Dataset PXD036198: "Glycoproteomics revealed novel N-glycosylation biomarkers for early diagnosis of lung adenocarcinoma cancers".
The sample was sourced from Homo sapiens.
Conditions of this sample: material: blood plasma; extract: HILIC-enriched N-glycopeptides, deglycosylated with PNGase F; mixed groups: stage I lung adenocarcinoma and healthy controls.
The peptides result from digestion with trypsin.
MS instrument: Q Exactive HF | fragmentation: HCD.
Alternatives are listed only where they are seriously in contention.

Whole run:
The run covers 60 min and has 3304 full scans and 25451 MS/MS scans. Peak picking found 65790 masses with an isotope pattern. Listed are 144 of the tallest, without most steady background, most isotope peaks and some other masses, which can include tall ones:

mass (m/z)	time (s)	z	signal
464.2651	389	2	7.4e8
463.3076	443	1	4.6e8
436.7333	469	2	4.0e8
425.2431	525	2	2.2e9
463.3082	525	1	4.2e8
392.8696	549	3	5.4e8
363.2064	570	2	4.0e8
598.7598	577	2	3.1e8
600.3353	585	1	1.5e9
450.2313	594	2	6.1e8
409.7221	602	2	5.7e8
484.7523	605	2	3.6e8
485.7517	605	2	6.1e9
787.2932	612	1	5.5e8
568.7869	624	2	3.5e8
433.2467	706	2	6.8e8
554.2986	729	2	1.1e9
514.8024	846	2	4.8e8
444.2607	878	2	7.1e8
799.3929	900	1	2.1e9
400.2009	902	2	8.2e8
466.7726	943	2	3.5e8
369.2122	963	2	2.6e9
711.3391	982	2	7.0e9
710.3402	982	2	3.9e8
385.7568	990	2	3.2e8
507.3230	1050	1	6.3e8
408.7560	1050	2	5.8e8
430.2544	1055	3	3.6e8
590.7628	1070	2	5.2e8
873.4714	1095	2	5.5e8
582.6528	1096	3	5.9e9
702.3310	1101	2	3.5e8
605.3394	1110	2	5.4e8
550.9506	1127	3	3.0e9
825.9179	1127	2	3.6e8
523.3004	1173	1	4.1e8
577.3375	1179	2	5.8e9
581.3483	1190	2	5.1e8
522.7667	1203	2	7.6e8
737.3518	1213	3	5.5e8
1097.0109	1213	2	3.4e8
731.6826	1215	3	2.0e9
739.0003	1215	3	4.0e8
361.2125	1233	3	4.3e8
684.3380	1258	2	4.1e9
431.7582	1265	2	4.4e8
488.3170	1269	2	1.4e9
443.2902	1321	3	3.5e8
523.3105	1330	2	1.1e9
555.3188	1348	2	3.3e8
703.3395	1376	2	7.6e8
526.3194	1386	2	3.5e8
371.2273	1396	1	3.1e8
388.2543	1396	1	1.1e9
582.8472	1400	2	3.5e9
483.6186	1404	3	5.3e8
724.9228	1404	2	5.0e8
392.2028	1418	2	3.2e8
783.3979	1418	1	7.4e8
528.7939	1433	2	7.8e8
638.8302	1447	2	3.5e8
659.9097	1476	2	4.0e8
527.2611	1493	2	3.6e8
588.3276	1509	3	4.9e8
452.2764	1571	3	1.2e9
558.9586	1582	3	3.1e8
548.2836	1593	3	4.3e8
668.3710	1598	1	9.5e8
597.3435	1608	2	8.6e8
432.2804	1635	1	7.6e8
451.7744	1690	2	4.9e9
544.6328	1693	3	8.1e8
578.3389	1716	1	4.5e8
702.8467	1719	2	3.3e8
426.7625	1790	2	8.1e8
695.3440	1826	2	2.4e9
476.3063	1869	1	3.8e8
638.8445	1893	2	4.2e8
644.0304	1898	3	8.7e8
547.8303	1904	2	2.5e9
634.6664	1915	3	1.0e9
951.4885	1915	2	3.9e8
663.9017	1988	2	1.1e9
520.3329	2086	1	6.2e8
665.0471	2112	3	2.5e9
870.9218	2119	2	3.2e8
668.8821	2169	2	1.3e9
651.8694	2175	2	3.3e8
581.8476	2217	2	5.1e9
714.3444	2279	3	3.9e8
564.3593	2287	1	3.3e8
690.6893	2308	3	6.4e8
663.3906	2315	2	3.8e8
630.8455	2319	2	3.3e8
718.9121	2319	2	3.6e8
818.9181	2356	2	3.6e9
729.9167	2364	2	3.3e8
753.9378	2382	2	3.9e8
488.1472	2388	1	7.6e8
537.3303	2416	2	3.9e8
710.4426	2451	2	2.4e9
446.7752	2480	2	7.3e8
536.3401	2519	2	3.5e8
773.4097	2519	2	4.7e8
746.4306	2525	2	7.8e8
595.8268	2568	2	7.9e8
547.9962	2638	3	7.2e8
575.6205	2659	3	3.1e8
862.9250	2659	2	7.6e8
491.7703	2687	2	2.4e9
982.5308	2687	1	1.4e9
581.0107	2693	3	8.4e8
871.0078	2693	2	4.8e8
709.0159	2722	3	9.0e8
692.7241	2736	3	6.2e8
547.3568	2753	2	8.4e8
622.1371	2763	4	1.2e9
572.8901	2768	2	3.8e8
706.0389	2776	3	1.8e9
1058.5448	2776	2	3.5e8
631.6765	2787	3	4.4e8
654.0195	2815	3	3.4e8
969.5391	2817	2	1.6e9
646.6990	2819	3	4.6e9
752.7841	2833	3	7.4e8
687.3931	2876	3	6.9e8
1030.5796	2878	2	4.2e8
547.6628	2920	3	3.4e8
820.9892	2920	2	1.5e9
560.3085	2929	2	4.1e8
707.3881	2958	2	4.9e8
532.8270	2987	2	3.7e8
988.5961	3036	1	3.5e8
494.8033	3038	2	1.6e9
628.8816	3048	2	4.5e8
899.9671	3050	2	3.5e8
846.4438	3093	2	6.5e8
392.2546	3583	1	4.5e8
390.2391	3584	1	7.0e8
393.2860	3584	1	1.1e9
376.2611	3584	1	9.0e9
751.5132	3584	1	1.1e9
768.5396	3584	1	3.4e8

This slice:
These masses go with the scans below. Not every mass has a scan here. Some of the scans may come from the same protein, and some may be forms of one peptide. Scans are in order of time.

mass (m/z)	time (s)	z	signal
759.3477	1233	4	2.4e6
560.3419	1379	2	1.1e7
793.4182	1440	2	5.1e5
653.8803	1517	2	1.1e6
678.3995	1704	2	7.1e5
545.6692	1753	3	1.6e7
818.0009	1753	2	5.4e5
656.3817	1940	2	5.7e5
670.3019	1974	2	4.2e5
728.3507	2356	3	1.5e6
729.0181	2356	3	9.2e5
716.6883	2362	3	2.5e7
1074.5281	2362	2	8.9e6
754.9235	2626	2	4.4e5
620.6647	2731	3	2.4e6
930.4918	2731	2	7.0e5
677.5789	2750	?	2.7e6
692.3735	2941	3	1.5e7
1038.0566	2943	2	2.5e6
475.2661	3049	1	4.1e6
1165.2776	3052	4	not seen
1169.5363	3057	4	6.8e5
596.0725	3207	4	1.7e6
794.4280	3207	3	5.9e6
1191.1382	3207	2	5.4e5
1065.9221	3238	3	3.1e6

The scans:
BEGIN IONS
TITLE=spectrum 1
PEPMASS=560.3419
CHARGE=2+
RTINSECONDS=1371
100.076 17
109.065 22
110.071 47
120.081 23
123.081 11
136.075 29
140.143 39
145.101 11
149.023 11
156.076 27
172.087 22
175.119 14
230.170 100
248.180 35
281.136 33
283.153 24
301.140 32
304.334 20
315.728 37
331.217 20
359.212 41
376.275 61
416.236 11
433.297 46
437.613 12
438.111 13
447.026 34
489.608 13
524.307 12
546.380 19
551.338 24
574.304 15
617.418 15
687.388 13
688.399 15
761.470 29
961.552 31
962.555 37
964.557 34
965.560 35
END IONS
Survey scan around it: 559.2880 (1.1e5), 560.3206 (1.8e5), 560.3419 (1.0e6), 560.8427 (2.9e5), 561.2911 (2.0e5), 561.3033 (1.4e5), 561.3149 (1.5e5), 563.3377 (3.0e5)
Candidates, best first: {"(+229.16)-EGSALGK(+229.16)": "almost certain, 99%"}
Interpreted peaks: 230.170 (tag ion); 331.217 (a1+); 359.212 (b1+); 376.275 (y1+); 416.236 (b2+); 433.297 (y2+); 546.380 (y3+); 551.338 (precursor-H2O++); 574.304 (b4+); 617.418 (y4+); 687.388 (b5+); 761.470 (y6+)

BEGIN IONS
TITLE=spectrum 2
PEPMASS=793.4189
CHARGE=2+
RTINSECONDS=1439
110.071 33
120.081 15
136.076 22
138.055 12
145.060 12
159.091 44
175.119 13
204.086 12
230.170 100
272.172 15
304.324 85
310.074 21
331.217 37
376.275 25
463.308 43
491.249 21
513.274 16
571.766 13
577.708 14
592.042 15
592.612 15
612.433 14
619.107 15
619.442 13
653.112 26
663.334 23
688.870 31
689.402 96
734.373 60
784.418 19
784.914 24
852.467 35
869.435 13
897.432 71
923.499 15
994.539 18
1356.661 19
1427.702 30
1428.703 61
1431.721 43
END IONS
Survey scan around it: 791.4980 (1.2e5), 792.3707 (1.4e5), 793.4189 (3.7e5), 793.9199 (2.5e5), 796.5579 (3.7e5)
Candidates, best first: {"(+229.16)-TC(+57.02)TAAYPESK(+229.16)": "almost certain, 99%"}
Interpreted peaks: 136.076 (imm(Y)); 230.170 (tag ion); 331.217 (b1+); 376.275 (y1+); 463.308 (y2+); 491.249 (b2+); 663.334 (b4+); 689.402 (y4+); 734.373 (b5+); 784.418 (precursor-H2O++); 784.914 (precursor-H2O++ M+1); 852.467 (y5+); 869.435 (a6+); 897.432 (b6+); 923.499 (y6+); 994.539 (y7+)

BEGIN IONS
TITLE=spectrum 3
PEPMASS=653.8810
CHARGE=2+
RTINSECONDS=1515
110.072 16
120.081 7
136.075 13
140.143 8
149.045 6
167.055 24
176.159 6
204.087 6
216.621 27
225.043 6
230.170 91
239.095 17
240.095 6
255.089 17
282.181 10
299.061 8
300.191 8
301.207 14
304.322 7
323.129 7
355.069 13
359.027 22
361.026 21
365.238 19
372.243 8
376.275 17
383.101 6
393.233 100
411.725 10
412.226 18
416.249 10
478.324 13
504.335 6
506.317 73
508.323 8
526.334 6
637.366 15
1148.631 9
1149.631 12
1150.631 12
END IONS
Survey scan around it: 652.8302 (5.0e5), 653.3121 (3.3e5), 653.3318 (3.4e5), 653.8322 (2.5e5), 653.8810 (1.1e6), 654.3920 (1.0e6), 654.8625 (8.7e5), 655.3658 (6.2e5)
Candidates, best first: unidentified

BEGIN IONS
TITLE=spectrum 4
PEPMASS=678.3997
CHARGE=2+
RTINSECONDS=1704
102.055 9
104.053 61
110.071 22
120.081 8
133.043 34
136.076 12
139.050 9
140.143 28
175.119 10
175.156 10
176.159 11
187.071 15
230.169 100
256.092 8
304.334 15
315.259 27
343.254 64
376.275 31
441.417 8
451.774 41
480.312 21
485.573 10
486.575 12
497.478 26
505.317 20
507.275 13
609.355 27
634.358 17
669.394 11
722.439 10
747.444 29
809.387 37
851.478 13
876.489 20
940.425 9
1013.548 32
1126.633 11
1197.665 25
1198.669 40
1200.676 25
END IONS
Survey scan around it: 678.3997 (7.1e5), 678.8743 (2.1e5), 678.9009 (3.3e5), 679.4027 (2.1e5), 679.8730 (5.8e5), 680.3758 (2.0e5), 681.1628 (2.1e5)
Candidates, best first: {"(+229.16)-LHELQ(+0.98)EK(+229.16)": "almost certain, 99%"}
Interpreted peaks: 102.055 (imm(E)); 110.071 (imm(H)); 230.169 (tag ion); 315.259 (a1+); 343.254 (b1+); 376.275 (y1+); 480.312 (b2+); 505.317 (y2+); 507.275 (y6++); 609.355 (b3+); 634.358 (y3+); 669.394 (precursor-H2O++); 722.439 (b4+); 747.444 (y4+); 851.478 (b5+); 876.489 (y5+); 1013.548 (y6+)

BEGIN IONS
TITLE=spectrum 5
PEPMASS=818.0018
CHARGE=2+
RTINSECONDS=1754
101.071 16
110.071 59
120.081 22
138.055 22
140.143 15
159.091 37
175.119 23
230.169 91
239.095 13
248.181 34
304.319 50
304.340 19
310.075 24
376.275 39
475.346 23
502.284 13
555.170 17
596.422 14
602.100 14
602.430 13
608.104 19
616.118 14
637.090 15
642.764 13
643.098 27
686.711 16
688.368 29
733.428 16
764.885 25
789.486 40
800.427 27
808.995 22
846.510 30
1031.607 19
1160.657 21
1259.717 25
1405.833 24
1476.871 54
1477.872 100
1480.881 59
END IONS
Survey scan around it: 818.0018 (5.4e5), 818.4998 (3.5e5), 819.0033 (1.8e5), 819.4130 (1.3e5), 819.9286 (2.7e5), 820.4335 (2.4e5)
Candidates, best first: {"(+229.16)-SK(+229.16)DLEEVK(+229.16)": "almost certain, 99%"}
Interpreted peaks: 230.169 (tag ion); 376.275 (y1+); 475.346 (y2+); 733.428 (y4+); 789.486 (b3+); 808.995 (precursor-H2O++); 846.510 (y5+); 1031.607 (b5+); 1160.657 (b6+); 1259.717 (b7+)

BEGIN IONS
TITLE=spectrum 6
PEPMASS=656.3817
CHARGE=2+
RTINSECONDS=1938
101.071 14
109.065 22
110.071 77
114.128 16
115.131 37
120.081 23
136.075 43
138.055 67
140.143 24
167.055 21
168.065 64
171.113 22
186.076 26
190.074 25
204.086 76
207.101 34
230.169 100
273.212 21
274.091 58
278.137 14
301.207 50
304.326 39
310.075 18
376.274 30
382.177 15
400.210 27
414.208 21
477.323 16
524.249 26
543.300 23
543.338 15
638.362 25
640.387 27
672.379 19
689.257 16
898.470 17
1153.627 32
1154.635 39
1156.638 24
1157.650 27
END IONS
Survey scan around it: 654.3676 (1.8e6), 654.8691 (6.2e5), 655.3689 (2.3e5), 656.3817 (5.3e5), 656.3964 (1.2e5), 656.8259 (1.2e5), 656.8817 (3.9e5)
Candidates, best first: {"(+229.16)-ALEEYTK(+229.16)": "almost certain, 99%"}
Interpreted peaks: 136.075 (imm(Y)); 230.169 (tag ion); 273.212 (a1+); 301.207 (b1+); 376.274 (y1+); 477.323 (y2+); 543.338 (b3+); 640.387 (y3+); 672.379 (b4+); 898.470 (y5+)

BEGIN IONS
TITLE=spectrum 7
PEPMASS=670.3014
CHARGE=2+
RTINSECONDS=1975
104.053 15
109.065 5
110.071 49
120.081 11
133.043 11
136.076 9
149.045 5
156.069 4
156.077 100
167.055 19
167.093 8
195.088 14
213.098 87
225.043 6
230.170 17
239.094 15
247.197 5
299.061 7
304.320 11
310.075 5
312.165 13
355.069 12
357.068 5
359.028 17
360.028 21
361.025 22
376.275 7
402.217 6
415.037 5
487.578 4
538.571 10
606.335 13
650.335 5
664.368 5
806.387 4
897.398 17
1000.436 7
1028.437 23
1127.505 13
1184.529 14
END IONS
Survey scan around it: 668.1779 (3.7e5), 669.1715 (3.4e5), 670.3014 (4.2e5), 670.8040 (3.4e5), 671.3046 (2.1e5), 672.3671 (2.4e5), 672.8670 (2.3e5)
Candidates, best first: {"(+229.16)-GDTFSC(+57.02)MVGH": "almost certain, 99%"}
Interpreted peaks: 104.053 (imm(M)); 110.071 (imm(H)); 120.081 (imm(F)); 133.043 (imm(C(cam))); 156.077 (y1+); 195.088 (y2-H2O+); 213.098 (y2+); 230.170 (tag ion); 312.165 (y3+); 402.217 (b2+); 650.335 (b4+); 897.398 (b6+); 1000.436 (a7+); 1028.437 (b7+); 1127.505 (b8+); 1184.529 (b9+)

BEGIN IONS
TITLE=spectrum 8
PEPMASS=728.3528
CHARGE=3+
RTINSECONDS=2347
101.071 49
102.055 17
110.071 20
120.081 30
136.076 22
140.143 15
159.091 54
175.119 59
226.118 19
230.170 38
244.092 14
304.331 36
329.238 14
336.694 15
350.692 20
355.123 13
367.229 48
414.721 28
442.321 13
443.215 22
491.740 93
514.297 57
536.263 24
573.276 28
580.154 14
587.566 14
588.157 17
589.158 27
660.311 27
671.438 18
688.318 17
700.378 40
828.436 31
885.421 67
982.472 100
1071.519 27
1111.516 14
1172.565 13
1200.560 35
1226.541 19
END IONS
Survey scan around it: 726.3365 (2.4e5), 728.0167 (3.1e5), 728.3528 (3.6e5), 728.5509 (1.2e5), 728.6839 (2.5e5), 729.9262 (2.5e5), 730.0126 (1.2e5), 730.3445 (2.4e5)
Candidates, best first: {"(+229.16)-HFWQQDEPPQSPWDR isolated at M+1": "almost certain, 99%"}
Interpreted peaks: 101.071 (imm(Q)); 102.055 (imm(E)); 110.071 (imm(H)); 120.081 (imm(F)); 159.091 (imm(W)); 175.119 (y1+); 226.118 (PQ internal); 230.170 (tag ion); 244.092 (QD internal); 350.692 (b3++); 367.229 (b1+); 414.721 (b4++); 443.215 (y7++); 491.740 (y8++); 514.297 (b2+); 536.263 (b6++); 573.276 (y4+); 660.311 (y5+); 700.378 (b3+); 828.436 (b4+); 885.421 (y7+); 982.472 (y8+); 1071.519 (b6+); 1111.516 (y9+); 1172.565 (a7+); 1200.560 (b7+); 1226.541 (y10+)

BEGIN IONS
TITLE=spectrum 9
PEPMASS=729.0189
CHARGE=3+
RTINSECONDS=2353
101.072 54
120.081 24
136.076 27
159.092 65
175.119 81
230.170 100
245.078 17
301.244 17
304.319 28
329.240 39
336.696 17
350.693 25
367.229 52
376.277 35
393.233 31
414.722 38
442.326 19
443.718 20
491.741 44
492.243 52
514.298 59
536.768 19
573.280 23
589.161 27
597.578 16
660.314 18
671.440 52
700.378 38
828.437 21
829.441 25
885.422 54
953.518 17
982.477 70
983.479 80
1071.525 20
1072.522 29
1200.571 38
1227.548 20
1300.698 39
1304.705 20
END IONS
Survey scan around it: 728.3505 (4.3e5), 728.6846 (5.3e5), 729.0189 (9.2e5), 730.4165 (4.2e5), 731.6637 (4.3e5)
Candidates, best first: {"(+229.16)-HFWQQDEPPQSPWDR isolated at M+3": "almost certain, 99%"}
Interpreted peaks: 101.072 (imm(Q)); 120.081 (imm(F)); 159.092 (imm(W)); 175.119 (y1+); 230.170 (tag ion); 245.078 (DE internal); 350.693 (b3++); 367.229 (b1+); 414.722 (b4++); 491.741 (y8++); 492.243 (y8++ M+1); 514.298 (b2+); 573.280 (y4+); 660.314 (y5+); 700.378 (b3+); 828.437 (b4+); 829.441 (b4+ M+1); 885.422 (y7+); 982.477 (y8+); 983.479 (y8+ M+1); 1071.525 (b6+); 1072.522 (b6+ M+1); 1200.571 (b7+)

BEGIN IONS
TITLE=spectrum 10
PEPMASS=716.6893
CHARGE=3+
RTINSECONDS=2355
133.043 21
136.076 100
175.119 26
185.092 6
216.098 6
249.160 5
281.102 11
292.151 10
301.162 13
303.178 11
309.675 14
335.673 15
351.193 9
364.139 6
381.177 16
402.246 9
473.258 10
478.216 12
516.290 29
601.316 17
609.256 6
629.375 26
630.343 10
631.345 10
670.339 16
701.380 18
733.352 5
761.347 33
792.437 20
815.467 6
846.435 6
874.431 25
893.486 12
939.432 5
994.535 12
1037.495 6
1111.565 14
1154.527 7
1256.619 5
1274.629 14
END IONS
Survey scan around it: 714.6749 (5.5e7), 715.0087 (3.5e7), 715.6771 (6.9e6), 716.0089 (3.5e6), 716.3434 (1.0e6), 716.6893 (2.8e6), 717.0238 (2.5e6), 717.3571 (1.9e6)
Candidates, best first: {"(+229.16)-QDQC(+57.02)IYN(+0.98)TTYLNVQR isolated at M+2": "about even, 60%", "(+229.16)-QDQC(+57.02)IYNTTYLNVQR isolated at M+3": "less likely, 25%"}
A deamidated peptide is hard to tell from a heavier isotope of the unmodified one.
Interpreted peaks (best match): 133.043 (imm(C(cam))); 136.076 (imm(Y)); 175.119 (y1+); 303.178 (y2+); 402.246 (y3+); 473.258 (b2+); 516.290 (y4+); 601.316 (b3+); 629.375 (y5+); 733.352 (a4+); 761.347 (b4+); 792.437 (y6+); 846.435 (a5+); 874.431 (b5+); 893.486 (y7+); 994.535 (y8+); 1037.495 (b6+)

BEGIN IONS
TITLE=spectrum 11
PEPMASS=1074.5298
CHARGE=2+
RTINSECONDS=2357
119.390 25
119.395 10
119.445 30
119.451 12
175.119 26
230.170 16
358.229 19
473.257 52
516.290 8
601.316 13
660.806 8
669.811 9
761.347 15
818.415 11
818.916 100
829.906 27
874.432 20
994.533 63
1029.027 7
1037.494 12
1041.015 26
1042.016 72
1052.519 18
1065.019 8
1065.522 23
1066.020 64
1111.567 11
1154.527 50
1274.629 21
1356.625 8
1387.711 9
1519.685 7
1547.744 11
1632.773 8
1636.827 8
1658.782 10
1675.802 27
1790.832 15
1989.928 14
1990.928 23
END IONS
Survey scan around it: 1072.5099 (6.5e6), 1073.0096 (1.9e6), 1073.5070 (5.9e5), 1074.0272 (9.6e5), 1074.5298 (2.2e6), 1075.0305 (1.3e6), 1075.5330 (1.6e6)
Candidates, best first: {"(+229.16)-QDQC(+57.02)IYN(+0.98)TTYLNVQR isolated at M+2": "highly likely, 85%", "other": "less likely, 15%"}
Interpreted peaks: 175.119 (y1+); 230.170 (tag ion); 358.229 (b1+); 473.257 (b2+); 516.290 (y4+); 601.316 (b3+); 761.347 (b4+); 874.432 (b5+); 994.533 (y8+); 1037.494 (b6+); 1065.019 (precursor-NH3++); 1065.522 (precursor-NH3++ M+1); 1066.020 (precursor-NH3++ M+2)

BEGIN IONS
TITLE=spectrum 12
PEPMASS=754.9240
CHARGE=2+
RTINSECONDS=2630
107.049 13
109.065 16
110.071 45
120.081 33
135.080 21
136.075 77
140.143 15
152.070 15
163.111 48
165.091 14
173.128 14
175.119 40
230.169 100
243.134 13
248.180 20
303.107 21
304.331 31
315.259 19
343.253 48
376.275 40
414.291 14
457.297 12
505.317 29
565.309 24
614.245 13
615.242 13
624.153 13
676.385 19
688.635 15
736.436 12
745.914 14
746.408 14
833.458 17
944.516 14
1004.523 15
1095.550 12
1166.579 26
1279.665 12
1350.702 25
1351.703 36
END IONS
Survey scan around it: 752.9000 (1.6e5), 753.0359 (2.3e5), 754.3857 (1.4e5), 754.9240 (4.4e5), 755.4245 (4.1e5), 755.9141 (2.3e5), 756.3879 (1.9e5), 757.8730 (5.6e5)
Candidates, best first: {"(+229.16)-LAFDVNDEK(+229.16)": "almost certain, 99%"}
Interpreted peaks: 120.081 (imm(F)); 230.169 (tag ion); 315.259 (a1+); 343.253 (b1+); 376.275 (y1+); 414.291 (b2+); 505.317 (y2+); 676.385 (b4+); 745.914 (precursor-H2O++); 746.408 (precursor-NH3++); 833.458 (y5+); 1004.523 (b7+); 1095.550 (y7+); 1166.579 (y8+)

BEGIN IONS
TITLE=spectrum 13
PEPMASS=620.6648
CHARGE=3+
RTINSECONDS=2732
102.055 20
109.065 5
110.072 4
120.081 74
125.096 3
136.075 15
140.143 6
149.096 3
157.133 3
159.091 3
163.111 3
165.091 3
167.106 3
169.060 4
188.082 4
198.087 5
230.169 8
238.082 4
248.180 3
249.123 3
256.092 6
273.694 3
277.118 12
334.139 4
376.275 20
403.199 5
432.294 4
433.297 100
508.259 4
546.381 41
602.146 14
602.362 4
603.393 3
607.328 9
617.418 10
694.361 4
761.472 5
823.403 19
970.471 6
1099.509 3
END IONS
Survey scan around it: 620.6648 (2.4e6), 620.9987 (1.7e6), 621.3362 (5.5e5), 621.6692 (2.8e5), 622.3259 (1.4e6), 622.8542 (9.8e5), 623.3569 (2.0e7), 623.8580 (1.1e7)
Against scan 1, this peptide measures about 740.30 Da heavier. Recurring here: scan 1's y1+, y2+, y3+, y4+ and y6+. Shifted by that mass: that scan's b1+ to 1099.509 (b7+ here).
Candidates, best first: {"(+229.16)-DYVSQ(+0.98)FEGSALGK(+229.16)": "almost certain, 99%"}
Interpreted peaks: 102.055 (imm(E)); 120.081 (imm(F)); 136.075 (imm(Y)); 230.169 (tag ion); 249.123 (Q(+0.98)F-CO internal); 273.694 (y3++); 277.118 (Q(+0.98)F internal); 334.139 (FEG internal); 376.275 (y1+); 433.297 (y2+); 508.259 (b2+); 546.381 (y3+); 607.328 (b3+); 617.418 (y4+); 694.361 (b4+); 761.472 (y6+); 823.403 (b5+); 970.471 (b6+); 1099.509 (b7+)

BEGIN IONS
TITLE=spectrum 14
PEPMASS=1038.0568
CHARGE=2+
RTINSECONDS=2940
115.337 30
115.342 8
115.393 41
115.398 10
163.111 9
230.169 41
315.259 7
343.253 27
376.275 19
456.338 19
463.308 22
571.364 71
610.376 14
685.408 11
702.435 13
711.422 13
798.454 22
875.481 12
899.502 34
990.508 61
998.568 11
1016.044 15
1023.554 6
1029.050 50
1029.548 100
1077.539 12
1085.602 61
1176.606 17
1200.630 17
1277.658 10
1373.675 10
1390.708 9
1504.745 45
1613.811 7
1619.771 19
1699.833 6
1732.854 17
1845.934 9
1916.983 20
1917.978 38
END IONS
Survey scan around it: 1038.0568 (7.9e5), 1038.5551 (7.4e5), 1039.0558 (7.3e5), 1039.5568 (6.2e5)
Candidates, best first: {"(+229.16)-LLDNW(+3.99)DSVTSTFSK(+229.16)": "highly likely, 90%"}
Interpreted peaks: 230.169 (tag ion); 315.259 (a1+); 343.253 (b1+); 376.275 (y1+); 456.338 (b2+); 463.308 (y2+); 571.364 (b3+); 610.376 (y3+); 685.408 (b4+); 711.422 (y4+); 798.454 (y5+); 875.481 (b5+); 899.502 (y6+); 990.508 (b6+); 998.568 (y7+); 1029.050 (precursor-H2O++); 1029.548 (precursor-NH3++); 1077.539 (b7+); 1085.602 (y8+); 1176.606 (b8+); 1200.630 (y9+); 1277.658 (b9+); 1373.675 (y10-NH3+); 1390.708 (y10+); 1504.745 (y11+); 1619.771 (y12+); 1699.833 (b13+); 1732.854 (y13+)

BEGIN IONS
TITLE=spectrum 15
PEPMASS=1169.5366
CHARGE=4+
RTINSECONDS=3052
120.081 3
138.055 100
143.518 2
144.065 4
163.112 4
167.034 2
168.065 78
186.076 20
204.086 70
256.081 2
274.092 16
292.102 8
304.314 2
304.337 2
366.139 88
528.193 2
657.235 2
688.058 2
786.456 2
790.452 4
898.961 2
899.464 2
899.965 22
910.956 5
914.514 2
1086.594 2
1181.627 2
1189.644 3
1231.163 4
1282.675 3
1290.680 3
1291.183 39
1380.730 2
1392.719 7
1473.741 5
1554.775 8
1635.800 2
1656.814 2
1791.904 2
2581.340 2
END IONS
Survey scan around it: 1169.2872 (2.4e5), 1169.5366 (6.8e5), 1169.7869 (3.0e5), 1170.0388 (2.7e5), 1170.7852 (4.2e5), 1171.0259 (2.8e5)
Candidates, best first: {"(+229.16)-SVQEIQATFFYFTPNK(+229.16) plus an N-glycan near 2296 Da; its composition is open, taking the precursor as the M+1 isotope peak": "highly likely, 90%"}
Interpreted peaks: 120.081 (imm(F)); 138.055 (oxonium HexNAc fragment); 144.065 (oxonium HexNAc fragment); 168.065 (oxonium HexNAc-2H2O); 186.076 (oxonium HexNAc-H2O); 204.086 (oxonium HexNAc); 366.139 (oxonium HexHexNAc); 528.193 (oxonium Hex2HexNAc); 786.456 (b5+); 914.514 (b6+); 1086.594 (b8+); 1189.644 (Y0++); 1291.183 (Y1++); 1380.730 (b10+); 1392.719 (Y2++); 1473.741 (Y3++); 1554.775 (Y4++); 1635.800 (Y5++); 1791.904 (b13+); 2581.340 (Y1+)

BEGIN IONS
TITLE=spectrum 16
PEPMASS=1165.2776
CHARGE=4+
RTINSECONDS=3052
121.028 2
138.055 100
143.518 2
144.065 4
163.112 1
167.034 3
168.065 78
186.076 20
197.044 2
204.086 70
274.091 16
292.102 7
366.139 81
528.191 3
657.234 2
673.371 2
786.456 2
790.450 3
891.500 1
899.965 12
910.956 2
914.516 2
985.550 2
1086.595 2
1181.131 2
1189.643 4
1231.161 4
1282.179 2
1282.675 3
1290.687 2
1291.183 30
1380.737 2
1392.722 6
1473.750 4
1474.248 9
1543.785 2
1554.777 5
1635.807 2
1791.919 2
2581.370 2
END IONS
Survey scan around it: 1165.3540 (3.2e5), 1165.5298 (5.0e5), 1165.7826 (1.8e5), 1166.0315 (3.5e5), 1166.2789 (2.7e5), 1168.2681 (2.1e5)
Candidates, best first: {"(+229.16)-SVQEIQATFFYFTPN(+2278.81)K(+229.16) isolated at M+1": "highly likely, 90%"}
Interpreted peaks: 138.055 (oxonium HexNAc fragment); 144.065 (oxonium HexNAc fragment); 168.065 (oxonium HexNAc-2H2O); 186.076 (oxonium HexNAc-H2O); 204.086 (oxonium HexNAc); 274.091 (oxonium NeuAc-H2O); 292.102 (oxonium NeuAc); 366.139 (oxonium HexHexNAc); 528.191 (oxonium Hex2HexNAc); 657.234 (oxonium HexHexNAcNeuAc); 673.371 (b4+); 786.456 (b5+); 914.516 (b6+); 985.550 (b7+); 1086.595 (b8+); 1189.643 (Y0++); 1291.183 (Y1++); 1380.737 (b10+); 1392.722 (Y2++); 1473.750 (Y3++); 1474.248 (Y3++ M+1); 1543.785 (b11+); 1554.777 (Y4++); 1635.807 (Y5++); 1791.919 (b13+); 2581.370 (Y1+)

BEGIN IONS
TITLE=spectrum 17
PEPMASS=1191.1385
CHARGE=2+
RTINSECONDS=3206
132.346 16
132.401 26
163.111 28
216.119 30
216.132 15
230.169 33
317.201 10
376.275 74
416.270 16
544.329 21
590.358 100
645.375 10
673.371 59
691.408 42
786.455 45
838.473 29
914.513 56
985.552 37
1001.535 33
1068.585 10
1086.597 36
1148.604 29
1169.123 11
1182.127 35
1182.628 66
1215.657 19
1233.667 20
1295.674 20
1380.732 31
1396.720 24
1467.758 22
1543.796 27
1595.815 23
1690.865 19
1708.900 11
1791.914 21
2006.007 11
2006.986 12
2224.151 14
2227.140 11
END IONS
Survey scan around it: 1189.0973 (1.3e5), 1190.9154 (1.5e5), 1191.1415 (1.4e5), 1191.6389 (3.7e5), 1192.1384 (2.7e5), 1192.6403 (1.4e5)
Candidates, best first: {"(+229.16)-SVQEIQATFFYFTPN(+0.98)K(+229.16) isolated at M+2": "highly likely, 85%", "(+229.16)-SVQEIQATFFYFTPNK(+229.16) isolated at M+3": "less likely, 5%"}
A deamidated peptide is hard to tell from a heavier isotope of the unmodified one.
Interpreted peaks (best match): 230.169 (tag ion); 317.201 (b1+); 376.275 (y1+); 416.270 (b2+); 544.329 (b3+); 645.375 (a4+); 673.371 (b4+); 786.455 (b5+); 914.513 (b6+); 985.552 (b7+); 1068.585 (b8-H2O+); 1086.597 (b8+); 1215.657 (b9-H2O+); 1233.667 (b9+); 1380.732 (b10+); 1543.796 (b11+); 1690.865 (b12+); 1791.914 (b13+)

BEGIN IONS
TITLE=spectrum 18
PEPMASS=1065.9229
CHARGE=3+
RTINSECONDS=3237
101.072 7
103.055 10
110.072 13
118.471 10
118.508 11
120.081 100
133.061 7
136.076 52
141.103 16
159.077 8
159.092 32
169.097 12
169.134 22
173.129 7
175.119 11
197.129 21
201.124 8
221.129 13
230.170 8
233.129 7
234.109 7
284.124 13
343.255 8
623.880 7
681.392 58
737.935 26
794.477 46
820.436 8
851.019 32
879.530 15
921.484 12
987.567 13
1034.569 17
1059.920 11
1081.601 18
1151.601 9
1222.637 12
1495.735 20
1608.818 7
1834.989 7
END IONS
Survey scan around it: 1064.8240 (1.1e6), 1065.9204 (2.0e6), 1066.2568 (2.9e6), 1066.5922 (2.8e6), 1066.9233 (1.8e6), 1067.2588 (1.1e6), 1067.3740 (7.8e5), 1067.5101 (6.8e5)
Candidates, best first: {"(+229.16)-LSLHRPALEDLLLGSEAN(+0.98)LTC(+57.02)TLTGLR isolated at M+2": "more likely than not, 70%", "(+229.16)-LSLHRPALEDLLLGSEANLTC(+57.02)TLTGLR isolated at M+3": "less likely, 20%"}
A deamidated peptide is hard to tell from a heavier isotope of the unmodified one.
Interpreted peaks (best match): 110.072 (imm(H)); 175.119 (y1+); 230.170 (tag ion); 343.255 (b1+); 623.880 (b9++); 681.392 (b10++); 737.935 (b11++); 794.477 (b12++); 820.436 (y7+); 851.019 (b13++); 879.530 (b14++); 921.484 (y8+); 987.567 (b16++); 1034.569 (y9+)

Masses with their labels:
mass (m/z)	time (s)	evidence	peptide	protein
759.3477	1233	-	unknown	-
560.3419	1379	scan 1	(+229.16)-EGSALGK(+229.16)	APOA1 (or a close relative)
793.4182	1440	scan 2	(+229.16)-TC(+57.02)TAAYPESK(+229.16)	IGHA1
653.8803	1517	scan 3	unknown	-
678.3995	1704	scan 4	(+229.16)-LHELQ(+0.98)EK(+229.16)	APOA1
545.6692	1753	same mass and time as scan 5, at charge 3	(+229.16)-SK(+229.16)DLEEVK(+229.16)	APOA1
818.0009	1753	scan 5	(+229.16)-SK(+229.16)DLEEVK(+229.16)	APOA1
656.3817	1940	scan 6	(+229.16)-ALEEYTK(+229.16)	APOA1
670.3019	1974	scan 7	(+229.16)-GDTFSC(+57.02)MVGH	IGHA1
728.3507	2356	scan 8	(+229.16)-HFWQQDEPPQSPWDR isolated at M+1	APOA1
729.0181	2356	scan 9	(+229.16)-HFWQQDEPPQSPWDR isolated at M+3	APOA1
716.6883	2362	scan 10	(+229.16)-QDQC(+57.02)IYN(+0.98)TTYLNVQR isolated at M+2 (uncertain)	ORM1
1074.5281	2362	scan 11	(+229.16)-QDQC(+57.02)IYN(+0.98)TTYLNVQR isolated at M+2	ORM1
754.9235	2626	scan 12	(+229.16)-LAFDVNDEK(+229.16)	ORM1
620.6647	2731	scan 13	(+229.16)-DYVSQ(+0.98)FEGSALGK(+229.16)	APOA1
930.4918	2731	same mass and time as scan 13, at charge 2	(+229.16)-DYVSQ(+0.98)FEGSALGK(+229.16)	APOA1
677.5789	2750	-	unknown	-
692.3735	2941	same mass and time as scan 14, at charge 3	(+229.16)-LLDNW(+3.99)DSVTSTFSK(+229.16)	APOA1
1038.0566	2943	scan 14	(+229.16)-LLDNW(+3.99)DSVTSTFSK(+229.16)	APOA1
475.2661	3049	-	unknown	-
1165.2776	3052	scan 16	(+229.16)-SVQEIQATFFYFTPN(+2278.81)K(+229.16) isolated at M+1	ORM1 (or a close relative)
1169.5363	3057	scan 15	(+229.16)-SVQEIQATFFYFTPNK(+229.16) with an N-glycan of about 2296 Da, composition not settled, taking the precursor as the M+1 isotope peak	ORM1 (or a close relative)
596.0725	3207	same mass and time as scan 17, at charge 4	(+229.16)-SVQEIQATFFYFTPN(+0.98)K(+229.16) isolated at M+2	ORM1 (or a close relative)
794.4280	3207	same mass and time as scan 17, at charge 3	(+229.16)-SVQEIQATFFYFTPN(+0.98)K(+229.16) isolated at M+2	ORM1 (or a close relative)
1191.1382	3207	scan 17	(+229.16)-SVQEIQATFFYFTPN(+0.98)K(+229.16) isolated at M+2	ORM1 (or a close relative)
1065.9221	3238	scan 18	(+229.16)-LSLHRPALEDLLLGSEAN(+0.98)LTC(+57.02)TLTGLR isolated at M+2 (uncertain)	IGHA1 (or a close relative)

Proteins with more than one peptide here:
- Scans 1, 4, 5, 6, 8, 9, 13 and 14: 7 peptides of Apolipoprotein A-I (APOA1, P02647). These scans cover residues 20-34, 52-64, 70-83, 111-118, 158-164 and 256-262 of its 267 residues. 1 of the peptides could also come from a close relative.
- Scans 2, 7 and 18: 3 peptides of Immunoglobulin heavy constant alpha 1 (IGHA1, P01876). These scans cover residues 127-153, 203-212 and 308-317 of its 398 residues. 1 of the peptides could also come from a close relative.
- Scans 10, 11, 12, 15, 16 and 17: 3 peptides of Alpha-1-acid glycoprotein 1 (ORM1, P02763). These scans cover residues 58-73, 87-101 and 130-138 of its 201 residues. 1 of the peptides could also come from a close relative.